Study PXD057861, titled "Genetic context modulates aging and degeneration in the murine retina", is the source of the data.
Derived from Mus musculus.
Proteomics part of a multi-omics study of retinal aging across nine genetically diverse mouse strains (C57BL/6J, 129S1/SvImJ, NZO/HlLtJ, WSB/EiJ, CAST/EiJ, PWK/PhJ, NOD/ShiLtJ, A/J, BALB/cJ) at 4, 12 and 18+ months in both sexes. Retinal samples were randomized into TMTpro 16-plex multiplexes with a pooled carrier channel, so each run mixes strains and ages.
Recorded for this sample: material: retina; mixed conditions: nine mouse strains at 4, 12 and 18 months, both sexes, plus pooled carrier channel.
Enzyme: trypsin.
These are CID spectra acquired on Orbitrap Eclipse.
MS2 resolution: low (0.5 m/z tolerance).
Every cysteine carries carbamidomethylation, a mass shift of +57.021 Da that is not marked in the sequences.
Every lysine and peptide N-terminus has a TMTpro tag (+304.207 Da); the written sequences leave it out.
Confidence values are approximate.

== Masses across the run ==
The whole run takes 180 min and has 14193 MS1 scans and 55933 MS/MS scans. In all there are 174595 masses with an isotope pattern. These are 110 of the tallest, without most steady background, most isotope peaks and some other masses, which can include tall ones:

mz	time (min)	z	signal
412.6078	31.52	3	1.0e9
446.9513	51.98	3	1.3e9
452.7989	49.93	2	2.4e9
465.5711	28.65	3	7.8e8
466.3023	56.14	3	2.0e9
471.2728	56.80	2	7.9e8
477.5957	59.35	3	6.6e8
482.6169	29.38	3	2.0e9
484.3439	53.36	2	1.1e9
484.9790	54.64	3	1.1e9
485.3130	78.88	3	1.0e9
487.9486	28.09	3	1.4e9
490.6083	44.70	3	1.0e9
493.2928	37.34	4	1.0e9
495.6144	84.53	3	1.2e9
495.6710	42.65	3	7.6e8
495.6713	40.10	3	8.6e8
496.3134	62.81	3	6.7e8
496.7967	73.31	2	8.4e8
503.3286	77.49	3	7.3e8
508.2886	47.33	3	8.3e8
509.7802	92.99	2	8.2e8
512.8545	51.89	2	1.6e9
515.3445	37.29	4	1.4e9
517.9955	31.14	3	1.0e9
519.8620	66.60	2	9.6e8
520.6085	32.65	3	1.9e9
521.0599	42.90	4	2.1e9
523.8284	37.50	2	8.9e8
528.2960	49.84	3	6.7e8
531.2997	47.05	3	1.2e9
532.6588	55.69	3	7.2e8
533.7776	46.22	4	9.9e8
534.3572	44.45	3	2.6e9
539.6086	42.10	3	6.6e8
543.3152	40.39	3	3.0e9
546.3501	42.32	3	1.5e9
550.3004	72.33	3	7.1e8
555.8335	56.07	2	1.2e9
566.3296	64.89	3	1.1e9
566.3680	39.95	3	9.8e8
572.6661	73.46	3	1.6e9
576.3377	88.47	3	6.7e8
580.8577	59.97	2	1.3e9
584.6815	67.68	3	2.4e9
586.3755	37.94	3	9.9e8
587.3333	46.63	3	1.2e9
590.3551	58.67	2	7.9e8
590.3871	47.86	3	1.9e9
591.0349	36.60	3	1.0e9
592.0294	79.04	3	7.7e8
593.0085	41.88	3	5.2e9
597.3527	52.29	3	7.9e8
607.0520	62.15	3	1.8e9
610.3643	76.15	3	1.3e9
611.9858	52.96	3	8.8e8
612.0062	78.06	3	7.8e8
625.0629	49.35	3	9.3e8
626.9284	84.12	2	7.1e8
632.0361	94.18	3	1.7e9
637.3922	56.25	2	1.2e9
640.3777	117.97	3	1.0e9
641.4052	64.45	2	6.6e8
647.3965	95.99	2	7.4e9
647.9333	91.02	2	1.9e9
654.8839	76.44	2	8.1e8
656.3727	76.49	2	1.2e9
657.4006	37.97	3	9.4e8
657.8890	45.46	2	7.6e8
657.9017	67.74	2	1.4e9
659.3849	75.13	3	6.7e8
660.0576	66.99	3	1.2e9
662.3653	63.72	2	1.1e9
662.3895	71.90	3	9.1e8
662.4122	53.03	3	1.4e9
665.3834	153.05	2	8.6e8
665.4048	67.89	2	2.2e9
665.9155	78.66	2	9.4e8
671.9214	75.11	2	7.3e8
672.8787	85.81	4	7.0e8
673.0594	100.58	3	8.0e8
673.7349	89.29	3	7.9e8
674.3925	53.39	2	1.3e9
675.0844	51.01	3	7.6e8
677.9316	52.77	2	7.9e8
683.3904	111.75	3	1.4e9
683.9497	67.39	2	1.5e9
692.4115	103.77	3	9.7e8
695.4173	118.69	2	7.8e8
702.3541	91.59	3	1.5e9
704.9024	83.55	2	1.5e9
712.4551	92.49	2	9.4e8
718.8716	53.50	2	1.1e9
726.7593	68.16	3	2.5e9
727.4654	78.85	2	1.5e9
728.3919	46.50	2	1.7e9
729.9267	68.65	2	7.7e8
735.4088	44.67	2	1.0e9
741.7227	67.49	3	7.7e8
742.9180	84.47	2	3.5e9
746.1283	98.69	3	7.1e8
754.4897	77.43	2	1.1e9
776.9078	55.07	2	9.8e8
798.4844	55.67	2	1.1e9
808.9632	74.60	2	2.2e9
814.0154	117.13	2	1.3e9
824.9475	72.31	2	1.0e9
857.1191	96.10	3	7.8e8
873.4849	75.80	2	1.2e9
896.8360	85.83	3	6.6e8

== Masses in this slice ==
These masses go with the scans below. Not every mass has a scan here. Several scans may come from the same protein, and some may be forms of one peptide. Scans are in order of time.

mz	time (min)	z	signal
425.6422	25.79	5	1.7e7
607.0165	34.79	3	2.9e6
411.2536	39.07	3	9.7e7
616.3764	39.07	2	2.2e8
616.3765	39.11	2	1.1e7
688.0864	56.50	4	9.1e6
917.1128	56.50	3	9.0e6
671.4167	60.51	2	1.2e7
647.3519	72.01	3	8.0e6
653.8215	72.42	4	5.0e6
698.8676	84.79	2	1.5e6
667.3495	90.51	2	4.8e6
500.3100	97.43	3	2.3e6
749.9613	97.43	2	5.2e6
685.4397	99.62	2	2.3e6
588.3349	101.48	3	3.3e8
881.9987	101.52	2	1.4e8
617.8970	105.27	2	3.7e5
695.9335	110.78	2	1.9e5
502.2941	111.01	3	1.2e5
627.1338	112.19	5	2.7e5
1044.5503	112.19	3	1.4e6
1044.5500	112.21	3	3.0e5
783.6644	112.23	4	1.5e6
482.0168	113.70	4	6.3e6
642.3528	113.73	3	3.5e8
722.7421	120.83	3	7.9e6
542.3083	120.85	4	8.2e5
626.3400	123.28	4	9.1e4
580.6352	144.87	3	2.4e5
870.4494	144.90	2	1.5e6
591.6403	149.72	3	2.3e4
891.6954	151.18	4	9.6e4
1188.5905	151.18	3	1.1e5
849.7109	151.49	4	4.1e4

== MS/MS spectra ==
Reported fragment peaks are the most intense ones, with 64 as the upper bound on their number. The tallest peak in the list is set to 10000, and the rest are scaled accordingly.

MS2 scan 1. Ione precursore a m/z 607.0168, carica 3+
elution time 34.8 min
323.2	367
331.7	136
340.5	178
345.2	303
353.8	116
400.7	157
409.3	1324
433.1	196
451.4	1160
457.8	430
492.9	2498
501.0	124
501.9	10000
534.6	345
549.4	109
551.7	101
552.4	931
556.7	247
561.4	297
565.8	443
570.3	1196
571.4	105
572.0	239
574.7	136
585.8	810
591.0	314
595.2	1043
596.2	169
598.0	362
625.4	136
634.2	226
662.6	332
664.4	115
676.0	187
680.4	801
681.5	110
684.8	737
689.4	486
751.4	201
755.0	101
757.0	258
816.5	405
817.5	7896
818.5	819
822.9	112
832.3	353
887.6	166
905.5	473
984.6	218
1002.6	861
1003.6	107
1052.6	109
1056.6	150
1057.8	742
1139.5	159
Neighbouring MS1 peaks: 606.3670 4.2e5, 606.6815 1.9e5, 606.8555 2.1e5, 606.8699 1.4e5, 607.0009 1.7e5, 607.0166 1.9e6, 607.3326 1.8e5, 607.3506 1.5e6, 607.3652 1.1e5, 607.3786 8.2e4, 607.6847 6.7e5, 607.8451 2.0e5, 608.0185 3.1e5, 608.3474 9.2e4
Putative peptide: QQQQPPGAQTK (99%)
Source protein: Cone-rod homeobox protein (Crx, O54751)
Labelled peaks:
| m/z | ion |
|---|---|
| 451.4 | y(1) |
| 552.4 | y(2) |
| 680.4 | y(3) |
| 751.4 | y(4) |
| 905.5 | y(6) |
| 1002.6 | y(7) |
| 501.9 | y(7)^2+ |
| 565.8 | y(8)^2+ |
| 689.4 | b(3) |
| 817.5 | b(4) |
| 409.3 | b(4)^2+ |
| 457.8 | b(5)^2+ |
| 570.3 | b(8)^2+ |
| 984.6 | y(7)-18 |
| 492.9 | y(7)-18^2+ |
| 681.5 | y(3) isotope |
| 818.5 | b(4) isotope |
| 1003.6 | y(7) isotope |

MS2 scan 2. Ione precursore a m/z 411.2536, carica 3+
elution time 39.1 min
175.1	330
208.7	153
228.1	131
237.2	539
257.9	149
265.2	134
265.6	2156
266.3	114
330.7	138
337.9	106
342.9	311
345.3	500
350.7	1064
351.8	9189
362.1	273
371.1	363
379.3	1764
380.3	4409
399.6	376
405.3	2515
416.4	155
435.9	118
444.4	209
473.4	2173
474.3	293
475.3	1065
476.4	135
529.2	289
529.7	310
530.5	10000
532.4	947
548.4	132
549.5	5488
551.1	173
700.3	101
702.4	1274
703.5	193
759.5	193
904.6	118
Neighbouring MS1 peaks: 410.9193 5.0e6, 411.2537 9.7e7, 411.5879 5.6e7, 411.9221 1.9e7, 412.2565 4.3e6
Putative peptide: VGAAVGGAGLR (99%)
Source protein: Synaptotagmin-5 (Syt5, Q9R0N5)
Labelled peaks:
| m/z | ion |
|---|---|
| 175.1 | y(1) |
| 345.3 | y(3) |
| 473.4 | y(5) |
| 237.2 | y(5)^2+ |
| 530.5 | y(6) |
| 265.6 | y(6)^2+ |
| 350.7 | y(8)^2+ |
| 532.4 | b(3) |
| 702.4 | b(5) |
| 351.8 | b(5)^2+ |
| 380.3 | b(6)^2+ |
| 529.7 | b(10)^2+ |
| 342.9 | b(5)-18^2+ |
| 405.3 | precursor-18^3+ |
| 474.3 | y(5) isotope |
| 703.5 | b(5) isotope |

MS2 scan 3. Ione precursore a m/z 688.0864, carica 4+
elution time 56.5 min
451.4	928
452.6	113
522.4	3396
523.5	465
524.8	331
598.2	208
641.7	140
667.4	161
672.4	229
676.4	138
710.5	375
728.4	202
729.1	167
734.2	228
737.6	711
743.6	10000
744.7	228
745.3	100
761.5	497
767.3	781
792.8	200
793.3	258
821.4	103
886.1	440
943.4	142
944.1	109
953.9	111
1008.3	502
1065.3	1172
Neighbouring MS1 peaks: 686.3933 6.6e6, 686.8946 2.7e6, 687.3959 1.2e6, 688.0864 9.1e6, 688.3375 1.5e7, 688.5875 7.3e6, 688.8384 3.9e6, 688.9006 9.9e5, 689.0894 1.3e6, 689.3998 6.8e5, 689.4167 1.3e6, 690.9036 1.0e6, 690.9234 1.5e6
Putative peptide: HFQDSEFSSSQGEDENVAK (99%)
Source protein: Soluble lamin-associated protein of 75 kDa (Fam169a, Q5XG69)
Labelled peaks:
| m/z | ion |
|---|---|
| 451.4 | y(1) |
| 522.4 | y(2) |
| 524.8 | b(6)^2+ |
| 598.2 | b(7)^2+ |
| 886.1 | b(13)^2+ |
| 1065.3 | b(16)^2+ |
| 523.5 | y(2) isotope |

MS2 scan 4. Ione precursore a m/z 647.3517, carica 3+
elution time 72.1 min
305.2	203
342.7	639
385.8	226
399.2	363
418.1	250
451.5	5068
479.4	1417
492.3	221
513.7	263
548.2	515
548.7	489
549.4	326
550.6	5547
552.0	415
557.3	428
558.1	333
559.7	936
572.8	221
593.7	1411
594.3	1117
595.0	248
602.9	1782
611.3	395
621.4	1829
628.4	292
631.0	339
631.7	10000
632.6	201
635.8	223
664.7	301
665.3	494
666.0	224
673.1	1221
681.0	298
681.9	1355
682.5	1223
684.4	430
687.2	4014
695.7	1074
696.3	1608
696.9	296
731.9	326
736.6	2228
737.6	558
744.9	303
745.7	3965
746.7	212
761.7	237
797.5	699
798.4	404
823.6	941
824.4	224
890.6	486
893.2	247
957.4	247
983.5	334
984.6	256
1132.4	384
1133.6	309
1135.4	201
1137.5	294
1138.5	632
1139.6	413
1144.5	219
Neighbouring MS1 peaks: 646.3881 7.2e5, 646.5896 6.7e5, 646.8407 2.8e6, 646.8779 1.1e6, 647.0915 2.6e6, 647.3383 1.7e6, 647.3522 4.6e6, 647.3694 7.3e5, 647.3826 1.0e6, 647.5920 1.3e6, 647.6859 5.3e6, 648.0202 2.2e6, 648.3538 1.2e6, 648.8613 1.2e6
Putative peptide: LHEICCSWVK (99%)
Source protein: Protein phosphatase 1E (Ppm1e, Q80TL0)
Labelled peaks:
| m/z | ion |
|---|---|
| 451.5 | y(1) |
| 550.6 | y(2) |
| 736.6 | y(3) |
| 823.6 | y(4) |
| 983.5 | y(5) |
| 797.5 | b(4) |
| 479.4 | b(5)^2+ |
| 559.7 | b(6)^2+ |
| 602.9 | b(7)^2+ |
| 696.3 | b(8)^2+ |
| 745.7 | b(9)^2+ |
| 687.2 | b(8)-18^2+ |
| 737.6 | y(3) isotope |
| 798.4 | b(4) isotope |
| 984.6 | y(5) isotope |

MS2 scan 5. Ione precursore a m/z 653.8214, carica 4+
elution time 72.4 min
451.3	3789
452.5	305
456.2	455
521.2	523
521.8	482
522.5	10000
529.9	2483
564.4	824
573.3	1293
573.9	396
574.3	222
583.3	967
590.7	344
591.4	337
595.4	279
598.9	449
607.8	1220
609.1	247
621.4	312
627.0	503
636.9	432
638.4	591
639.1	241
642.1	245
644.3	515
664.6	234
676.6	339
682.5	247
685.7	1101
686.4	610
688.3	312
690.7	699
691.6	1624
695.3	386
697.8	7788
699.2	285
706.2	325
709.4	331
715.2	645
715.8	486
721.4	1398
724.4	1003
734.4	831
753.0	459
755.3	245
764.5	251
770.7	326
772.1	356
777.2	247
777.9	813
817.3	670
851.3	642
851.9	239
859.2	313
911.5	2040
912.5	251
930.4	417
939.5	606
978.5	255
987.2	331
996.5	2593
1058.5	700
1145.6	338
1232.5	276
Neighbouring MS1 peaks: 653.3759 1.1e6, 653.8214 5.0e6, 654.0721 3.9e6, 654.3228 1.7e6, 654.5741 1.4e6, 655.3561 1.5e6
Compared with scan 3, the neutral mass is about 137.06 Da lighter. The peaks in common include scan 3's y(1) and y(2). Shifted by that mass, divided by the ion's charge: that scan's b(7)^2+ to 529.9 (b(6)^2+ here), b(16)^2+ to 996.5 (b(15)^2+ here).
Putative peptide: FQDSEFSSSQGEDENVAK (99%)
Source protein: Soluble lamin-associated protein of 75 kDa (Fam169a, Q5XG69)
Labelled peaks:
| m/z | ion |
|---|---|
| 451.3 | y(1) |
| 522.5 | y(2) |
| 621.4 | y(3) |
| 583.3 | y(8)^2+ |
| 734.4 | y(11)^2+ |
| 777.9 | y(12)^2+ |
| 695.3 | b(3) |
| 911.5 | b(5) |
| 1058.5 | b(6) |
| 529.9 | b(6)^2+ |
| 1145.6 | b(7) |
| 573.3 | b(7)^2+ |
| 1232.5 | b(8) |
| 724.4 | b(10)^2+ |
| 996.5 | b(15)^2+ |
| 912.5 | b(5) isotope |

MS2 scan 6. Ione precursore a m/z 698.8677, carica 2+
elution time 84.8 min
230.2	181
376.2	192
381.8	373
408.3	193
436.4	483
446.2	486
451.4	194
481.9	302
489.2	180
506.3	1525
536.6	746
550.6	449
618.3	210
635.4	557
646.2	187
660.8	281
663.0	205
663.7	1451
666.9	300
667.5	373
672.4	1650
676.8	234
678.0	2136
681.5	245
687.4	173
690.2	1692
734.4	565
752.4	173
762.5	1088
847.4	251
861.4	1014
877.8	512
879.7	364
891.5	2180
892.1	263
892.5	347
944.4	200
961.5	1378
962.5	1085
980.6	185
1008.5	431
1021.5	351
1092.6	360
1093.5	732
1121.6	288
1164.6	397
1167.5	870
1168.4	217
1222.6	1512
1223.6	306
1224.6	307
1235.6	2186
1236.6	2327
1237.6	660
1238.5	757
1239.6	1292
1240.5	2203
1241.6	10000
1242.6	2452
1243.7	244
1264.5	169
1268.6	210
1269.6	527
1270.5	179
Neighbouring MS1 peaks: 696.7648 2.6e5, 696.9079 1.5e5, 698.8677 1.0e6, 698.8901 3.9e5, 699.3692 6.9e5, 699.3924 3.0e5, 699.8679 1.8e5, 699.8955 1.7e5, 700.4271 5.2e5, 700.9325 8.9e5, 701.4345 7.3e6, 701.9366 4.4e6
Putative peptide: MNIVEAMER (99%)
Source protein: Peptidyl-prolyl cis-trans isomerase A (Ppia, P17742)
Labelled peaks:
| m/z | ion |
|---|---|
| 506.3 | y(4) |
| 734.4 | y(6) |
| 847.4 | y(7) |
| 961.5 | y(8) |
| 436.4 | b(1) |
| 663.7 | b(3) |
| 762.5 | b(4) |
| 891.5 | b(5) |
| 1093.5 | b(7) |
| 1222.6 | b(8) |
| 618.3 | y(5)-17 |
| 408.3 | a(1) |
| 690.2 | precursor-18^2+ |
| 1223.6 | b(8) isotope |

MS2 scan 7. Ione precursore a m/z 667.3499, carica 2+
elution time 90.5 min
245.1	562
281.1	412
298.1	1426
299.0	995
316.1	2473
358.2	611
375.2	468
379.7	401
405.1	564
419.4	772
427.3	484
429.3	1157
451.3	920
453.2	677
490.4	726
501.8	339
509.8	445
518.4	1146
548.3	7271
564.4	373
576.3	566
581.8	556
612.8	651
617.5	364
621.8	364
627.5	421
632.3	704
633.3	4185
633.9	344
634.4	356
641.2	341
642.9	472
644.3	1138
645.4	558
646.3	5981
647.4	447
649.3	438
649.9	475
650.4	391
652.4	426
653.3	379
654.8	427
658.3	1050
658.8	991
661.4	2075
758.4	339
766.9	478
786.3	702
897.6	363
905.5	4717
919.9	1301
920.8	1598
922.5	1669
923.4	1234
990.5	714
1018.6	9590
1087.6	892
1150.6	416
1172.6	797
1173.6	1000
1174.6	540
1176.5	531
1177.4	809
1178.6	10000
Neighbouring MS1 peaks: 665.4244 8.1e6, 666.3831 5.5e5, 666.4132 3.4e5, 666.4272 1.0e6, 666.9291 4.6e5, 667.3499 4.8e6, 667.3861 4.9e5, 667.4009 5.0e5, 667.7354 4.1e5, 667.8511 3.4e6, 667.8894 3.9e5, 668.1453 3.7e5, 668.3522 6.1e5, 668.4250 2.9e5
Putative peptide: NEIPFLCH (99%)
Source protein: Soluble lamin-associated protein of 75 kDa (Fam169a, Q5XG69)
Labelled peaks:
| m/z | ion |
|---|---|
| 316.1 | y(2) |
| 429.3 | y(3) |
| 576.3 | y(4) |
| 786.3 | y(6) |
| 419.4 | b(1) |
| 548.3 | b(2) |
| 661.4 | b(3) |
| 758.4 | b(4) |
| 905.5 | b(5) |
| 1018.6 | b(6) |
| 1178.6 | b(7) |
| 298.1 | y(2)-18 |
| 644.3 | b(3)-17 |
| 633.3 | a(3) |
| 658.3 | precursor-18^2+ |
| 645.4 | b(3)-17 isotope |

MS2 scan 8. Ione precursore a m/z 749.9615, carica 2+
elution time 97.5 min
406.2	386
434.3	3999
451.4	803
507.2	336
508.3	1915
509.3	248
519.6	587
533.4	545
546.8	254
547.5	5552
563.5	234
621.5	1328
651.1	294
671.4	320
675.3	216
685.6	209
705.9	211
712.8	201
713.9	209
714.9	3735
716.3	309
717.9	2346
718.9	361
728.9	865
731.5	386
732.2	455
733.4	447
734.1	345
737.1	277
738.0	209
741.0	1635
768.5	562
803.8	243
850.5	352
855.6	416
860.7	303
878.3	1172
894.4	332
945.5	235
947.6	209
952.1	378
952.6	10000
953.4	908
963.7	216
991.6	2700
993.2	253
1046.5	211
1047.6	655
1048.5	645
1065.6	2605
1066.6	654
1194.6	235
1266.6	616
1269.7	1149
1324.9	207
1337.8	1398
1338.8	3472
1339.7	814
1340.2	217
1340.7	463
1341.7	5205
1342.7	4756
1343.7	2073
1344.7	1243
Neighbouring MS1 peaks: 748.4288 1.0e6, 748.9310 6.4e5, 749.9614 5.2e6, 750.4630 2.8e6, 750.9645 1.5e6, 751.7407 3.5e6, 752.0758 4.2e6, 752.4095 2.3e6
Putative peptide: ELPSFLGK (99%)
Source protein: Protein S100-A4 (S100a4, P07091)
Labelled peaks:
| m/z | ion |
|---|---|
| 451.4 | y(1) |
| 508.3 | y(2) |
| 621.5 | y(3) |
| 768.5 | y(4) |
| 855.6 | y(5) |
| 952.6 | y(6) |
| 1065.6 | y(7) |
| 533.4 | y(7)^2+ |
| 434.3 | b(1) |
| 547.5 | b(2) |
| 731.5 | b(4) |
| 878.3 | b(5) |
| 991.6 | b(6) |
| 1047.6 | y(7)-18 |
| 406.2 | a(1) |
| 850.5 | a(5) |
| 741.0 | precursor-18^2+ |
| 509.3 | y(2) isotope |
| 953.4 | y(6) isotope |
| 1066.6 | y(7) isotope |

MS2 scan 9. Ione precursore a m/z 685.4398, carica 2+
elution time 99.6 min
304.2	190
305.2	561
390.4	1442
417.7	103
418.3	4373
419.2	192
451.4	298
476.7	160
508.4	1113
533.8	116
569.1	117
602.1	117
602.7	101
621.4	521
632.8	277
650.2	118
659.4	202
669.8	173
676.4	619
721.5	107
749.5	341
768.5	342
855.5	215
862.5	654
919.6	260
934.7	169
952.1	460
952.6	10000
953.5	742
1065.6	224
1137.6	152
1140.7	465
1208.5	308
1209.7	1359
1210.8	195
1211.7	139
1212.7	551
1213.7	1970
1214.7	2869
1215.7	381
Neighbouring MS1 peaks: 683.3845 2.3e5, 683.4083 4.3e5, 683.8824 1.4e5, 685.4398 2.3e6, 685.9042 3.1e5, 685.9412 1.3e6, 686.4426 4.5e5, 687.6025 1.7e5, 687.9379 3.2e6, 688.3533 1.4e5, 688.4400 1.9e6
Relative to scan 8, the neutral mass is about 129.04 Da lighter. The peaks in common include that scan's y(1), y(2), y(3), y(4), y(5) and y(6). Moved by the same mass: that scan's b(2) to 418.3 (b(1) here), b(5) to 749.5 (b(4) here), b(6) to 862.5 (b(5) here).
Putative peptide: LPSFLGK (99%)
Source protein: Protein S100-A4 (S100a4, P07091)
Labelled peaks:
| m/z | ion |
|---|---|
| 451.4 | y(1) |
| 508.4 | y(2) |
| 621.4 | y(3) |
| 768.5 | y(4) |
| 855.5 | y(5) |
| 952.6 | y(6) |
| 418.3 | b(1) |
| 749.5 | b(4) |
| 862.5 | b(5) |
| 919.6 | b(6) |
| 390.4 | a(1) |
| 676.4 | precursor-18^2+ |
| 419.2 | b(1) isotope |
| 953.5 | y(6) isotope |

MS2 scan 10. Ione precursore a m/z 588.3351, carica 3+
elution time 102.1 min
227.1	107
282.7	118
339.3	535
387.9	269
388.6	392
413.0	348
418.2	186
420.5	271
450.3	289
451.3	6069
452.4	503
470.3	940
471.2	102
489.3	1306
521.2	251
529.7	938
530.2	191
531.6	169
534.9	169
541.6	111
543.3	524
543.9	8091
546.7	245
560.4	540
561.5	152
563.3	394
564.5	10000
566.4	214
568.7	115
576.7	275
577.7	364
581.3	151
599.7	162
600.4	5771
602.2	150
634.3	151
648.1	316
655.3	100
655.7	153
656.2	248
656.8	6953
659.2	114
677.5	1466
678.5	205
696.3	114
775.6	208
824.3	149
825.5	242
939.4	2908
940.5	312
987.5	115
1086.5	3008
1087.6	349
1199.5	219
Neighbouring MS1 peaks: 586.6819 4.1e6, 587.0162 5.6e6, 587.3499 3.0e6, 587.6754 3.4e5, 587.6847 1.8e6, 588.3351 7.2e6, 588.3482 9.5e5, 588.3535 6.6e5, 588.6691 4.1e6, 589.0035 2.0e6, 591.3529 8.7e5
Putative peptide: FEDENFILK (99%)
Source protein: Peptidyl-prolyl cis-trans isomerase A (Ppia, P17742)
Labelled peaks:
| m/z | ion |
|---|---|
| 451.3 | y(1) |
| 564.5 | y(2) |
| 677.5 | y(3) |
| 339.3 | y(3)^2+ |
| 413.0 | y(4)^2+ |
| 581.3 | b(2) |
| 825.5 | b(4) |
| 939.4 | b(5) |
| 1086.5 | b(6) |
| 543.9 | b(6)^2+ |
| 1199.5 | b(7) |
| 600.4 | b(7)^2+ |
| 563.3 | b(2)-18 |
| 470.3 | b(5)^2+ or y(5)^2+ |
| 656.8 | b(8)^2+ or y(8)^2+ |
| 678.5 | y(3) isotope |
| 940.5 | b(5) isotope |
| 1087.6 | b(6) isotope |

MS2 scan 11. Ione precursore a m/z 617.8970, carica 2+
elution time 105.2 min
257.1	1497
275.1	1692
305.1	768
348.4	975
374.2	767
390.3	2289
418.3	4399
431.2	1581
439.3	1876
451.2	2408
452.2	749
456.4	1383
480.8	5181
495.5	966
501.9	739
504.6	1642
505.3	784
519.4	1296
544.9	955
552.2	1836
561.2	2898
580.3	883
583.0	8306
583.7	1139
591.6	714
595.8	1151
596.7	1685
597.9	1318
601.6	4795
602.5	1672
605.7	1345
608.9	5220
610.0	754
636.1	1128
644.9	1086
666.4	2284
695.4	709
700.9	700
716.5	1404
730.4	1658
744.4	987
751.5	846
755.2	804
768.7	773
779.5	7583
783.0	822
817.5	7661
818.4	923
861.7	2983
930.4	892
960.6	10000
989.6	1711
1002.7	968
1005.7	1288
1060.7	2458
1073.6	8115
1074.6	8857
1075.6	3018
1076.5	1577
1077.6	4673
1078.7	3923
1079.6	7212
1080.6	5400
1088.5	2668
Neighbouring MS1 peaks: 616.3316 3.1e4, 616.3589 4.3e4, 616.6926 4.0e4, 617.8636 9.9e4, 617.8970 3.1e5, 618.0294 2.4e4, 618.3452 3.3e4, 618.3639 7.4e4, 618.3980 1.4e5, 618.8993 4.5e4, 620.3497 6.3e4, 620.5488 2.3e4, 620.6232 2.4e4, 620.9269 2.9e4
Putative peptide: ITFLPLAR (99%)
Source protein: Kinase suppressor of Ras 1 (Ksr1, Q61097)
Labelled peaks:
| m/z | ion |
|---|---|
| 456.4 | y(4) |
| 716.5 | y(6) |
| 817.5 | y(7) |
| 418.3 | b(1) |
| 519.4 | b(2) |
| 666.4 | b(3) |
| 779.5 | b(4) |
| 989.6 | b(6) |
| 1060.7 | b(7) |
| 439.3 | y(4)-17 |
| 390.3 | a(1) |
| 751.5 | a(4) |
| 608.9 | precursor-18^2+ |
| 818.4 | y(7) isotope |

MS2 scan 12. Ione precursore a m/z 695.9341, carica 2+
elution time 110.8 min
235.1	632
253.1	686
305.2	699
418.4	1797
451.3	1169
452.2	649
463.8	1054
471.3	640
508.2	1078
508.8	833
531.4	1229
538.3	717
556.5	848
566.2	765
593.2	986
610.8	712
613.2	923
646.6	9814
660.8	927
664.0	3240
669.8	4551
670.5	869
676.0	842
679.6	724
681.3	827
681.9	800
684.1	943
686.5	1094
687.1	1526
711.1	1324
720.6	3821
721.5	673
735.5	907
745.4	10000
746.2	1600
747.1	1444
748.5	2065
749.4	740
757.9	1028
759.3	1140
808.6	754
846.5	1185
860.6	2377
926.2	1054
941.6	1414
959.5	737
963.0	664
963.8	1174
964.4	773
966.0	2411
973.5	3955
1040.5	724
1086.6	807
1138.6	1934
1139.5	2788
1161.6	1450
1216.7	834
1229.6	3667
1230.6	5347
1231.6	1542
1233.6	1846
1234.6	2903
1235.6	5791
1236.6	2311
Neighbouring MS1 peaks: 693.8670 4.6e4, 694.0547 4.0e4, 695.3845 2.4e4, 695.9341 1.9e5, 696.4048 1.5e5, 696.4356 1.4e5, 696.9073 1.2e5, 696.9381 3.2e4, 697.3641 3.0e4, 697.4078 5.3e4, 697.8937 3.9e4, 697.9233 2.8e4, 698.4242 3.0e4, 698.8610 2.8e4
Putative peptide: LIDISIGSLR (99%)
Source protein: Kinase suppressor of Ras 1 (Ksr1, Q61097)
Labelled peaks:
| m/z | ion |
|---|---|
| 745.4 | y(7) |
| 860.6 | y(8) |
| 973.5 | y(9) |
| 418.4 | b(1) |
| 531.4 | b(2) |
| 646.6 | b(3) |
| 759.3 | b(4) |
| 846.5 | b(5) |
| 959.5 | b(6) |
| 1216.7 | b(9) |
| 941.6 | b(6)-18 |
| 687.1 | precursor-18^2+ |
| 746.2 | y(7) isotope |

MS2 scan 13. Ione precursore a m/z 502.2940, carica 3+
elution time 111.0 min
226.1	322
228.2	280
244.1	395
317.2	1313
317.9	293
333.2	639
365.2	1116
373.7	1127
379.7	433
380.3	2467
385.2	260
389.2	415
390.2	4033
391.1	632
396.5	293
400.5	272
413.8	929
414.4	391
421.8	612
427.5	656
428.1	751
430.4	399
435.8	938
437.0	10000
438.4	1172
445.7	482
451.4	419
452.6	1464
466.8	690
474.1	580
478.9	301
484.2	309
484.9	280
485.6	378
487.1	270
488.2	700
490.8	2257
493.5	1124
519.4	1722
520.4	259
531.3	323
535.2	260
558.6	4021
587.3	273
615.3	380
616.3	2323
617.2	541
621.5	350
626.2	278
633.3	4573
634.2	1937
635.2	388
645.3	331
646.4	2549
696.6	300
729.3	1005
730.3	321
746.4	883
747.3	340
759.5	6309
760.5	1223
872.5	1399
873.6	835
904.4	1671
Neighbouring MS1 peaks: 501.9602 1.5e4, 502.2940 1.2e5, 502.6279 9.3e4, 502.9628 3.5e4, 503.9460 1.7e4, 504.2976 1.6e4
Putative peptide: LLDLLNEGSAR (99%)
Source protein: Kinesin-like protein KIF22 (Kif22, Q3V300)
Labelled peaks:
| m/z | ion |
|---|---|
| 333.2 | y(3) |
| 390.2 | y(4) |
| 519.4 | y(5) |
| 633.3 | y(6) |
| 317.2 | y(6)^2+ |
| 746.4 | y(7) |
| 373.7 | y(7)^2+ |
| 430.4 | y(8)^2+ |
| 531.3 | b(2) |
| 646.4 | b(3) |
| 759.5 | b(4) |
| 380.3 | b(4)^2+ |
| 872.5 | b(5) |
| 437.0 | b(5)^2+ |
| 558.6 | b(7)^2+ |
| 616.3 | y(6)-17 |
| 365.2 | y(7)-17^2+ or y(7)-18^2+ |
| 391.1 | y(4) isotope |
| 520.4 | y(5) isotope |
| 617.2 | y(6)-17 isotope |
| 634.2 | y(6) isotope |
| 747.3 | y(7) isotope |
| 760.5 | b(4) isotope |
| 873.6 | b(5) isotope |

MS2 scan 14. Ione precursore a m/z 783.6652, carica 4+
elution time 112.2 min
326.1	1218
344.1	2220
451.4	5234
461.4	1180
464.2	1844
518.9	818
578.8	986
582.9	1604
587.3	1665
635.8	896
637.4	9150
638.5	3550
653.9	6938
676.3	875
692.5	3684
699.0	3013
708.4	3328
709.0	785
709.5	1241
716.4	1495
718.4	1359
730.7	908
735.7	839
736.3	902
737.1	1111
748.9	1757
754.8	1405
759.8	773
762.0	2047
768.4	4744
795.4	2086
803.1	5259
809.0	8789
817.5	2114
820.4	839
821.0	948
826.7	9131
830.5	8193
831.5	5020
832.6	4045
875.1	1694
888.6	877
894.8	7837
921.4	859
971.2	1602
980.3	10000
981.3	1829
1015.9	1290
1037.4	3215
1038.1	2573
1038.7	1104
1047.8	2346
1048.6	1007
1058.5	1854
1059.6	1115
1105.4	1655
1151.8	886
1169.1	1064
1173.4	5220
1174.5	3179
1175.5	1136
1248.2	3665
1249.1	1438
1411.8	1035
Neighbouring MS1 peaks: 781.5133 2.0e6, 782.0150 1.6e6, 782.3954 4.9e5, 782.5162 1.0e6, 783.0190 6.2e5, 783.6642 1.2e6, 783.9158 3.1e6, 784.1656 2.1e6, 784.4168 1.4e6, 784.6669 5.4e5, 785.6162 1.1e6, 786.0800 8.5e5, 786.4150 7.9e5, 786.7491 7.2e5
Putative peptide: FTYNPMDPLDYKDQSAWK (99%)
Source protein: Cone-rod homeobox protein (Crx, O54751)
Labelled peaks:
| m/z | ion |
|---|---|
| 451.4 | y(1) |
| 637.4 | y(2) |
| 708.4 | y(3) |
| 795.4 | y(4) |
| 817.5 | y(8)^2+ |
| 875.1 | y(9)^2+ |
| 980.3 | y(11)^2+ |
| 653.9 | y(11)^3+ |
| 1037.4 | y(12)^2+ |
| 1151.8 | y(14)^2+ |
| 768.4 | y(14)^3+ |
| 716.4 | b(3) |
| 830.5 | b(4) |
| 1058.5 | b(6) |
| 1173.4 | b(7) |
| 692.5 | b(9)^2+ |
| 1047.8 | b(12)^2+ |
| 1105.4 | b(13)^2+ |
| 1169.1 | b(14)^2+ |
| 1248.2 | b(16)^2+ |
| 971.2 | y(11)-18^2+ |
| 735.7 | y(13)^3+ or y(7)^2+ |
| 1038.7 | y(6) or b(12)-18^2+ |
| 638.5 | y(2) isotope |
| 1059.6 | b(6) isotope |
| 1174.5 | b(7) isotope |

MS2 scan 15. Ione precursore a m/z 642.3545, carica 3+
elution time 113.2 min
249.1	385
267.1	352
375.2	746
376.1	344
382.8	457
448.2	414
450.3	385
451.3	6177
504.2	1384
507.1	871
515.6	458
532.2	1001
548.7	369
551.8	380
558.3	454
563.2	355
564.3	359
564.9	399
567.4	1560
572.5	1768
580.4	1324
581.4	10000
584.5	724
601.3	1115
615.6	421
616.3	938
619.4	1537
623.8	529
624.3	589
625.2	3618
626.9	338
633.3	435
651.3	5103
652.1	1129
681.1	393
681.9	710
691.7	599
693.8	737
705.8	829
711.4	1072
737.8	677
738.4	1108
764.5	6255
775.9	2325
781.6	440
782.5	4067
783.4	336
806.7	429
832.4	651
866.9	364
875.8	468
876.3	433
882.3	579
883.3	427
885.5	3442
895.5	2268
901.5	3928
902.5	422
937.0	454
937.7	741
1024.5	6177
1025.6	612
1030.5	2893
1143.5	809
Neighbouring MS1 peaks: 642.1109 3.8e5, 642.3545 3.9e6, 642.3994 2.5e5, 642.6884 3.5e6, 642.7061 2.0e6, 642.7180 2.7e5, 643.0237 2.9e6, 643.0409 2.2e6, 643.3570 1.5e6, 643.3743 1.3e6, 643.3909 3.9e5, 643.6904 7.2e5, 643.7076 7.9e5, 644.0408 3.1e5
Putative peptide: NLSYIEHIFEISR (99%)
Source protein: Astrocytic phosphoprotein PEA-15 (Pea15, Q62048)
Labelled peaks:
| m/z | ion |
|---|---|
| 375.2 | y(3) |
| 504.2 | y(4) |
| 651.3 | y(5) |
| 764.5 | y(6) |
| 382.8 | y(6)^2+ |
| 901.5 | y(7) |
| 451.3 | y(7)^2+ |
| 1030.5 | y(8) |
| 1143.5 | y(9) |
| 532.2 | b(2) |
| 619.4 | b(3) |
| 782.5 | b(4) |
| 895.5 | b(5) |
| 1024.5 | b(6) |
| 581.4 | b(7)^2+ |
| 711.4 | b(9)^2+ |
| 775.9 | b(10)^2+ |
| 832.4 | b(11)^2+ |
| 633.3 | y(5)-18 |
| 601.3 | b(3)-18 |
| 572.5 | y(9)^2+ or b(7)-18^2+ |
| 652.1 | y(5) isotope |
| 783.4 | b(4) isotope |
| 902.5 | y(7) isotope |
| 1025.6 | b(6) isotope |

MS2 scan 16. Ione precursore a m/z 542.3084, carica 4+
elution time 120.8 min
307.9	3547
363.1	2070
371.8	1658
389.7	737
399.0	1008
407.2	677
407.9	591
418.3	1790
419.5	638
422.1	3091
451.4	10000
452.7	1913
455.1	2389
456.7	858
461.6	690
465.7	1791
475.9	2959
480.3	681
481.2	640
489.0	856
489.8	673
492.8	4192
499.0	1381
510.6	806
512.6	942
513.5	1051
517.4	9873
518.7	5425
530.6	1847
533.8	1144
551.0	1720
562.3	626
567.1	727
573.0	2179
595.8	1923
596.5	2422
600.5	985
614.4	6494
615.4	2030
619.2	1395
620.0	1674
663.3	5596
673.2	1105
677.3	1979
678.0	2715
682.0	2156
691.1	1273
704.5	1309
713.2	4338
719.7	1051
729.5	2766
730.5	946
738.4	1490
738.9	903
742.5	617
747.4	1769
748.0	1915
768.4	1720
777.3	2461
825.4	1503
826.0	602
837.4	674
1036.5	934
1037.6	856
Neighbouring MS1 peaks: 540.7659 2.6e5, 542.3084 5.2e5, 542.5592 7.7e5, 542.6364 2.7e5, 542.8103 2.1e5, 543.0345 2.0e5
Putative peptide: LVPDLSNFYAQYK (99%)
Source protein: Succinate dehydrogenase [ubiquinone] iron-sulfur subunit, mitochondrial (Sdhb, Q9CQA3)
Labelled peaks:
| m/z | ion |
|---|---|
| 451.4 | y(1) |
| 614.4 | y(2) |
| 742.5 | y(3) |
| 371.8 | y(3)^2+ |
| 489.0 | y(5)^2+ |
| 562.3 | y(6)^2+ |
| 663.3 | y(8)^2+ |
| 719.7 | y(9)^2+ |
| 825.4 | y(11)^2+ |
| 418.3 | b(1) |
| 517.4 | b(2) |
| 729.5 | b(4) |
| 595.8 | b(8)^2+ |
| 713.2 | b(10)^2+ |
| 513.5 | b(7)-18^2+ |
| 307.9 | y(2)^2+ or b(3)^2+ |
| 596.5 | b(3)-18 or y(2)-18 |
| 777.3 | b(11)^2+ or y(10)^2+ |
| 419.5 | b(1) isotope |
| 615.4 | y(2) isotope |
| 730.5 | b(4) isotope |

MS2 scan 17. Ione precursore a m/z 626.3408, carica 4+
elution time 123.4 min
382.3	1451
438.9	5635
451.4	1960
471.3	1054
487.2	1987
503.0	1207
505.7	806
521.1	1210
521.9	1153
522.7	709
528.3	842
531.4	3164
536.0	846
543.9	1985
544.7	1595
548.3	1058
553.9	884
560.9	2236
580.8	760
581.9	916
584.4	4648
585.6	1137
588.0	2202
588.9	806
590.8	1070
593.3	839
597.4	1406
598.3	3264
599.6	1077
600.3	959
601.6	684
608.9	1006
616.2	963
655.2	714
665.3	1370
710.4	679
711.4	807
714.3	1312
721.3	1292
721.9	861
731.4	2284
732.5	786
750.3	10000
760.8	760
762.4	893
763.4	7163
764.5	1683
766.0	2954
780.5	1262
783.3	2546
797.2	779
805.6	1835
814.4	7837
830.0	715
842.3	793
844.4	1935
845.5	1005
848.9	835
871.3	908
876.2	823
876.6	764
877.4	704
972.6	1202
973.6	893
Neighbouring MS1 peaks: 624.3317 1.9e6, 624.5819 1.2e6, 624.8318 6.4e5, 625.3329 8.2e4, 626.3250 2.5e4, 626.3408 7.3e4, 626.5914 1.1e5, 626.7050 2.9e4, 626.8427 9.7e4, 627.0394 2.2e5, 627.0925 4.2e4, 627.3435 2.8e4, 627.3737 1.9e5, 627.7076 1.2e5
Putative peptide: LSEELQGLDQLQLDNDVLR (99%)
Source protein: Upstream stimulatory factor 1 (Usf1, Q61069)
Labelled peaks:
| m/z | ion |
|---|---|
| 731.4 | y(6) |
| 844.4 | y(7) |
| 972.6 | y(8) |
| 721.3 | y(12)^2+ |
| 750.3 | y(13)^2+ |
| 814.4 | y(14)^2+ |
| 763.4 | b(4) |
| 876.6 | b(5) |
| 438.9 | b(5)^2+ |
| 531.4 | b(7)^2+ |
| 766.0 | b(11)^2+ |
| 830.0 | b(12)^2+ |
| 714.3 | y(6)-17 |
| 598.3 | y(5)-18 or y(10)-18^2+ |
| 732.5 | y(6) isotope |
| 764.5 | b(4) isotope |
| 845.5 | y(7) isotope |
| 973.6 | y(8) isotope |

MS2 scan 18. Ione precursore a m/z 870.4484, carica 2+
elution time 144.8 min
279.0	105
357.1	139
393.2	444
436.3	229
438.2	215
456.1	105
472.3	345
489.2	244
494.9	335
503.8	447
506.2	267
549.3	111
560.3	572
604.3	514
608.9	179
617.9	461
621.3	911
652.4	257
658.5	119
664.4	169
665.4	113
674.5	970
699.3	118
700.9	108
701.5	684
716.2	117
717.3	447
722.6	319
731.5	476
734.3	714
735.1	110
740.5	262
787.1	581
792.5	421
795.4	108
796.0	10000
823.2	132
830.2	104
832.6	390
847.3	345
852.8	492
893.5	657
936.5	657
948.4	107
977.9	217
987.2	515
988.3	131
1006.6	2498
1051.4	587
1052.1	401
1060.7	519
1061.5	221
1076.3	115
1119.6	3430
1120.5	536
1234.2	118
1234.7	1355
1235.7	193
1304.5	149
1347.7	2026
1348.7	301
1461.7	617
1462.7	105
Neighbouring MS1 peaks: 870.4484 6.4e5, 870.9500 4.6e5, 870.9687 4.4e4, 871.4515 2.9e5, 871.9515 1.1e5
Putative peptide: MLDQTLLDLNEM (99%)
Source protein: Tropomyosin 3, related sequence 7 (Tpm3-rs7, D3Z2H9)
Labelled peaks:
| m/z | ion |
|---|---|
| 393.2 | y(3) |
| 506.2 | y(4) |
| 621.3 | y(5) |
| 734.3 | y(6) |
| 847.3 | y(7) |
| 436.3 | b(1) |
| 549.3 | b(2) |
| 664.4 | b(3) |
| 792.5 | b(4) |
| 893.5 | b(5) |
| 1006.6 | b(6) |
| 1119.6 | b(7) |
| 1234.7 | b(8) |
| 1347.7 | b(9) |
| 1461.7 | b(10) |
| 489.2 | y(4)-17 |
| 604.3 | y(5)-17 |
| 717.3 | y(6)-17 |
| 735.1 | y(6) isotope |
| 1120.5 | b(7) isotope |
| 1235.7 | b(8) isotope |
| 1348.7 | b(9) isotope |
| 1462.7 | b(10) isotope |

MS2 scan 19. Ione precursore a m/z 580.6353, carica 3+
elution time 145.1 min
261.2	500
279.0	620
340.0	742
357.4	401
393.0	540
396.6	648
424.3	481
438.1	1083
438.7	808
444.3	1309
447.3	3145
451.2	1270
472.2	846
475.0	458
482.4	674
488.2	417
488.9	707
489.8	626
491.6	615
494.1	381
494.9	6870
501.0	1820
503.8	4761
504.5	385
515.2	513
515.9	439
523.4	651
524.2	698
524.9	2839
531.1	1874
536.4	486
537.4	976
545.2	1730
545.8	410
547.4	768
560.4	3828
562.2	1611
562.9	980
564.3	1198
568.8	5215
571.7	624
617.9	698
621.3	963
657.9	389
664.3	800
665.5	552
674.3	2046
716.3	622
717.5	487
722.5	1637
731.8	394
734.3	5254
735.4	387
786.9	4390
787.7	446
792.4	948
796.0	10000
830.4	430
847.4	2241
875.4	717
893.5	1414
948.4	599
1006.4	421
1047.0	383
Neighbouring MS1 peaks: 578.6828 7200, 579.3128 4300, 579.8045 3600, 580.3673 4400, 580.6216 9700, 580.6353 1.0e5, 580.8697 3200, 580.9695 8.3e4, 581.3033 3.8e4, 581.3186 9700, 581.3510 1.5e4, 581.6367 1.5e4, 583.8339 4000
Same neutral mass as scan 18, at another charge and at about the same time. Recurring here: that scan's b(3), b(4), b(5), y(5), y(6) and y(7).
Putative peptide: MLDQTLLDLNEM (99%)
Source protein: Tropomyosin 3, related sequence 7 (Tpm3-rs7, D3Z2H9)
Labelled peaks:
| m/z | ion |
|---|---|
| 621.3 | y(5) |
| 734.3 | y(6) |
| 847.4 | y(7) |
| 948.4 | y(8) |
| 664.3 | b(3) |
| 792.4 | b(4) |
| 893.5 | b(5) |
| 447.3 | b(5)^2+ |
| 503.8 | b(6)^2+ |
| 560.4 | b(7)^2+ |
| 617.9 | b(8)^2+ |
| 674.3 | b(9)^2+ |
| 796.0 | b(11)^2+ |
| 261.2 | y(2)-18 |
| 716.3 | y(6)-18 |
| 830.4 | y(7)-17 |
| 494.9 | b(6)-18^2+ |
| 722.5 | b(10)-18^2+ |
| 786.9 | b(11)-18^2+ |
| 735.4 | y(6) isotope |

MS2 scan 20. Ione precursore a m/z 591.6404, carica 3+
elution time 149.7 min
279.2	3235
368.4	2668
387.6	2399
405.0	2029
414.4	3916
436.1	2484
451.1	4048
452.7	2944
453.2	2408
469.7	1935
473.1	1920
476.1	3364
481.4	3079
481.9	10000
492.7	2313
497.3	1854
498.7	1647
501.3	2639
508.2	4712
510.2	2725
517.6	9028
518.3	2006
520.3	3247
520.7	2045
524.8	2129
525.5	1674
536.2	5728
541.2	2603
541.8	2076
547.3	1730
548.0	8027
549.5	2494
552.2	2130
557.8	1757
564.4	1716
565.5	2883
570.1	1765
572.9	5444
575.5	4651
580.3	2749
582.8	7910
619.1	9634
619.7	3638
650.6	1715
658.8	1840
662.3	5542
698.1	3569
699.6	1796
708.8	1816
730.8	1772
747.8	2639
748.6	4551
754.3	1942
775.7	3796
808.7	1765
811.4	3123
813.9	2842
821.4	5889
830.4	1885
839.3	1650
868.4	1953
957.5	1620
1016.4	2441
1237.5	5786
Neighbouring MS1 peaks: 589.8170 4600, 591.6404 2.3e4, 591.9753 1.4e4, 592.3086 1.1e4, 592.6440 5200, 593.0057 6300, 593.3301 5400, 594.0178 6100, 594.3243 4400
Putative peptide: MLLDQGGFAPCFL (90%)
Source protein: Mitochondrial inner membrane protein Mpv17 (Mpv17, P19258)
Labelled peaks:
| m/z | ion |
|---|---|
| 279.2 | y(2) |
| 536.2 | y(4) |
| 754.3 | y(6) |
| 811.4 | y(7) |
| 868.4 | y(8) |
| 436.1 | b(1) |
| 549.5 | b(2) |
| 662.3 | b(3) |
| 481.9 | b(6)^2+ |
| 510.2 | b(7)^2+ |
| 1237.5 | b(9) |
| 619.1 | b(9)^2+ |
| 747.8 | b(11)^2+ |
| 821.4 | b(12)^2+ |
| 518.3 | y(4)-18 |
| 501.3 | b(7)-18^2+ |
| 658.8 | b(10)-18^2+ |

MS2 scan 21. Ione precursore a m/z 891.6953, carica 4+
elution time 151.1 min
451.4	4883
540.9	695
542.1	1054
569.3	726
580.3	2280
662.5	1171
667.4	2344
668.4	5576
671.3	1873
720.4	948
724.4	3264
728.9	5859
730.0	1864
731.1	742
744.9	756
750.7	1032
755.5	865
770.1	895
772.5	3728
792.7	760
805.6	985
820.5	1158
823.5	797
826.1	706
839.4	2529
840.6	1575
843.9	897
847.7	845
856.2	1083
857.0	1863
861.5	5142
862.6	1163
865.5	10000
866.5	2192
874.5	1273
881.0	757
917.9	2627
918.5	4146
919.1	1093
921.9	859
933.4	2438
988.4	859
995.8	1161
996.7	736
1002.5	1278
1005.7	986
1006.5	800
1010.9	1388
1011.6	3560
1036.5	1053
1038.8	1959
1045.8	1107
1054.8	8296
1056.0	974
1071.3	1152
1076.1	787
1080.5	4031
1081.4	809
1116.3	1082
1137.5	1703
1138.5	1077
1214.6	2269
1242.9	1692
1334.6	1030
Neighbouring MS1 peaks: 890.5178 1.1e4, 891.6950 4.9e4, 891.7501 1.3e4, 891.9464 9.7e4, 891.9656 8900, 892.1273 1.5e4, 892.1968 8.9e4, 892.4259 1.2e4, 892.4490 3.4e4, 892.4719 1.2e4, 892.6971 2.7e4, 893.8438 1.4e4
Putative peptide: FSEPPAFGPVCDLLWSDPLEDYGSEK (99%)
Source protein: Serine/threonine-protein phosphatase 2B catalytic subunit gamma isoform (Ppp3cc, P48455)
Labelled peaks:
| m/z | ion |
|---|---|
| 451.4 | y(1) |
| 580.3 | y(2) |
| 667.4 | y(3) |
| 724.4 | y(4) |
| 1002.5 | y(6) |
| 671.3 | y(9)^2+ |
| 728.9 | y(10)^2+ |
| 772.5 | y(11)^2+ |
| 865.5 | y(12)^2+ |
| 921.9 | y(13)^2+ |
| 1036.5 | y(15)^2+ |
| 1116.3 | y(16)^2+ |
| 1242.9 | y(19)^2+ |
| 668.4 | b(3) |
| 933.4 | b(6) |
| 1080.5 | b(7) |
| 540.9 | b(7)^2+ |
| 1137.5 | b(8) |
| 569.3 | b(8)^2+ |
| 861.5 | b(13)^2+ |
| 917.9 | b(14)^2+ |
| 1010.9 | b(15)^2+ |
| 1054.8 | b(16)^2+ |
| 1081.4 | b(7) isotope |
| 1138.5 | b(8) isotope |

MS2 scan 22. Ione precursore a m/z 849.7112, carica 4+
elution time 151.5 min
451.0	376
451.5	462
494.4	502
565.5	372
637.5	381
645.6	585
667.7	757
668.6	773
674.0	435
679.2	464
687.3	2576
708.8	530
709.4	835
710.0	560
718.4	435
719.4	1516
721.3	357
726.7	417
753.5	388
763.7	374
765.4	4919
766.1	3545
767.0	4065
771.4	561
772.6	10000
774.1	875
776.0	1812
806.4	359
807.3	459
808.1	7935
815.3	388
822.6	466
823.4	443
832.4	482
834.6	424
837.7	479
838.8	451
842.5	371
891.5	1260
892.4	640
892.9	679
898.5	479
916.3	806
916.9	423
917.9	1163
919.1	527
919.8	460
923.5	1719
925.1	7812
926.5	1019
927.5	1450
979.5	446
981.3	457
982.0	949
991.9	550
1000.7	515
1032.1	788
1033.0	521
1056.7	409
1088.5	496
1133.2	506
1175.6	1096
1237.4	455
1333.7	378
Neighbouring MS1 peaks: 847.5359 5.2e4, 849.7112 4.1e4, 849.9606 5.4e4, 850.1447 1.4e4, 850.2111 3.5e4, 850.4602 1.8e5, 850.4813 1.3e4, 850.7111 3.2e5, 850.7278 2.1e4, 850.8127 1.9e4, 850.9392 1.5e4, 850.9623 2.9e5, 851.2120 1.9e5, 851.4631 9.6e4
Putative peptide: NQATGFPSLITIFSAPNYLDVYNNK (99%)
Source protein: Serine/threonine-protein phosphatase 2B catalytic subunit gamma isoform (Ppp3cc, P48455)
Labelled peaks:
| m/z | ion |
|---|---|
| 565.5 | y(2) |
| 1056.7 | y(6) |
| 772.6 | y(10)^2+ |
| 808.1 | y(11)^2+ |
| 925.1 | y(13)^2+ |
| 1032.1 | y(15)^2+ |
| 1237.4 | y(19)^2+ |
| 719.4 | b(4) |
| 923.5 | b(6) |
| 1333.7 | b(10) |
| 891.5 | b(14)^2+ |
| 765.4 | b(12)-18^2+ |
| 917.9 | b(15)-18^2+ |
| 916.3 | y(13)-18^2+ or y(13)-17^2+ |

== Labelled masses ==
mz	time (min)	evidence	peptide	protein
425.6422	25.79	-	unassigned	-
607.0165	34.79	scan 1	QQQQPPGAQTK	Crx
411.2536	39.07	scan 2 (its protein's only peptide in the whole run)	VGAAVGGAGLR	Syt5 (rests on one peptide)
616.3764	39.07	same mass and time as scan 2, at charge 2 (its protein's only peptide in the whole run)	VGAAVGGAGLR	Syt5 (rests on one peptide)
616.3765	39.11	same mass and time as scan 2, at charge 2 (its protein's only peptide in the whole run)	VGAAVGGAGLR	Syt5 (rests on one peptide)
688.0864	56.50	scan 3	HFQDSEFSSSQGEDENVAK	Fam169a
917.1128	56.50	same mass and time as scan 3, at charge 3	HFQDSEFSSSQGEDENVAK	Fam169a
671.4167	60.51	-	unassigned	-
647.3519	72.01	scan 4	LHEICCSWVK	Ppm1e
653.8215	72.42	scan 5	FQDSEFSSSQGEDENVAK	Fam169a
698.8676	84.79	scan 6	MNIVEAMER	Ppia
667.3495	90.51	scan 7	NEIPFLCH	Fam169a
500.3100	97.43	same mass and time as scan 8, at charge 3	ELPSFLGK	S100a4
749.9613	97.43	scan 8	ELPSFLGK	S100a4
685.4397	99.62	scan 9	LPSFLGK	S100a4
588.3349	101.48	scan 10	FEDENFILK	Ppia
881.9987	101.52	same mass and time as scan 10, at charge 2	FEDENFILK	Ppia
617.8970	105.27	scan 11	ITFLPLAR	Ksr1
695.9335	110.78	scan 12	LIDISIGSLR	Ksr1
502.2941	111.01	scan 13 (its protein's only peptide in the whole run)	LLDLLNEGSAR	Kif22 (rests on one peptide)
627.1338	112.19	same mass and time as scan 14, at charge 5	FTYNPMDPLDYKDQSAWK	Crx
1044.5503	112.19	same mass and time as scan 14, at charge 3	FTYNPMDPLDYKDQSAWK	Crx
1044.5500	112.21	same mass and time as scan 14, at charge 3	FTYNPMDPLDYKDQSAWK	Crx
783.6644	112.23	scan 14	FTYNPMDPLDYKDQSAWK	Crx
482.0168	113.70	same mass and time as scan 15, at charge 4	NLSYIEHIFEISR	Pea15
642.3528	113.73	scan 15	NLSYIEHIFEISR	Pea15
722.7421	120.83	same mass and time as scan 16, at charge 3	LVPDLSNFYAQYK	Sdhb
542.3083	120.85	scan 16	LVPDLSNFYAQYK	Sdhb
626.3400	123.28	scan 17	LSEELQGLDQLQLDNDVLR	Usf1
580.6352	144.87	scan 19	MLDQTLLDLNEM	Tpm3-rs7
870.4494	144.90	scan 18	MLDQTLLDLNEM	Tpm3-rs7
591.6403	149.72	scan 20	MLLDQGGFAPCFL	Mpv17
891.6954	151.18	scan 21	FSEPPAFGPVCDLLWSDPLEDYGSEK	Ppp3cc
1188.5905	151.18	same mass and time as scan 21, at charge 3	FSEPPAFGPVCDLLWSDPLEDYGSEK	Ppp3cc
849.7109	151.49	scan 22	NQATGFPSLITIFSAPNYLDVYNNK	Ppp3cc

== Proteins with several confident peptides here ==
- Scans 1 and 14: 2 peptides of Cone-rod homeobox protein (Crx, O54751). These scans cover residues 103-113 and 278-295 of its 299 residues.
- Scans 3, 5 and 7: 3 peptides of Soluble lamin-associated protein of 75 kDa (Fam169a, Q5XG69). These scans cover residues 132-139 and 339-357 of its 665 residues.
- Scans 6 and 10: 2 peptides of Peptidyl-prolyl cis-trans isomerase A (Ppia, P17742). These scans cover residues 83-91 and 136-144 of its 164 residues.
- Scans 8 and 9: 2 peptides of Protein S100-A4 (S100a4, P07091). These scans cover residues 41-48 of its 101 residues.
- Scans 11 and 12: 2 peptides of Kinase suppressor of Ras 1 (Ksr1, Q61097). These scans cover residues 45-54 and 379-386 of its 873 residues.
- Scans 21 and 22: 2 peptides of Serine/threonine-protein phosphatase 2B catalytic subunit gamma isoform (Ppp3cc, P48455). These scans cover residues 214-239 and 290-314 of its 513 residues.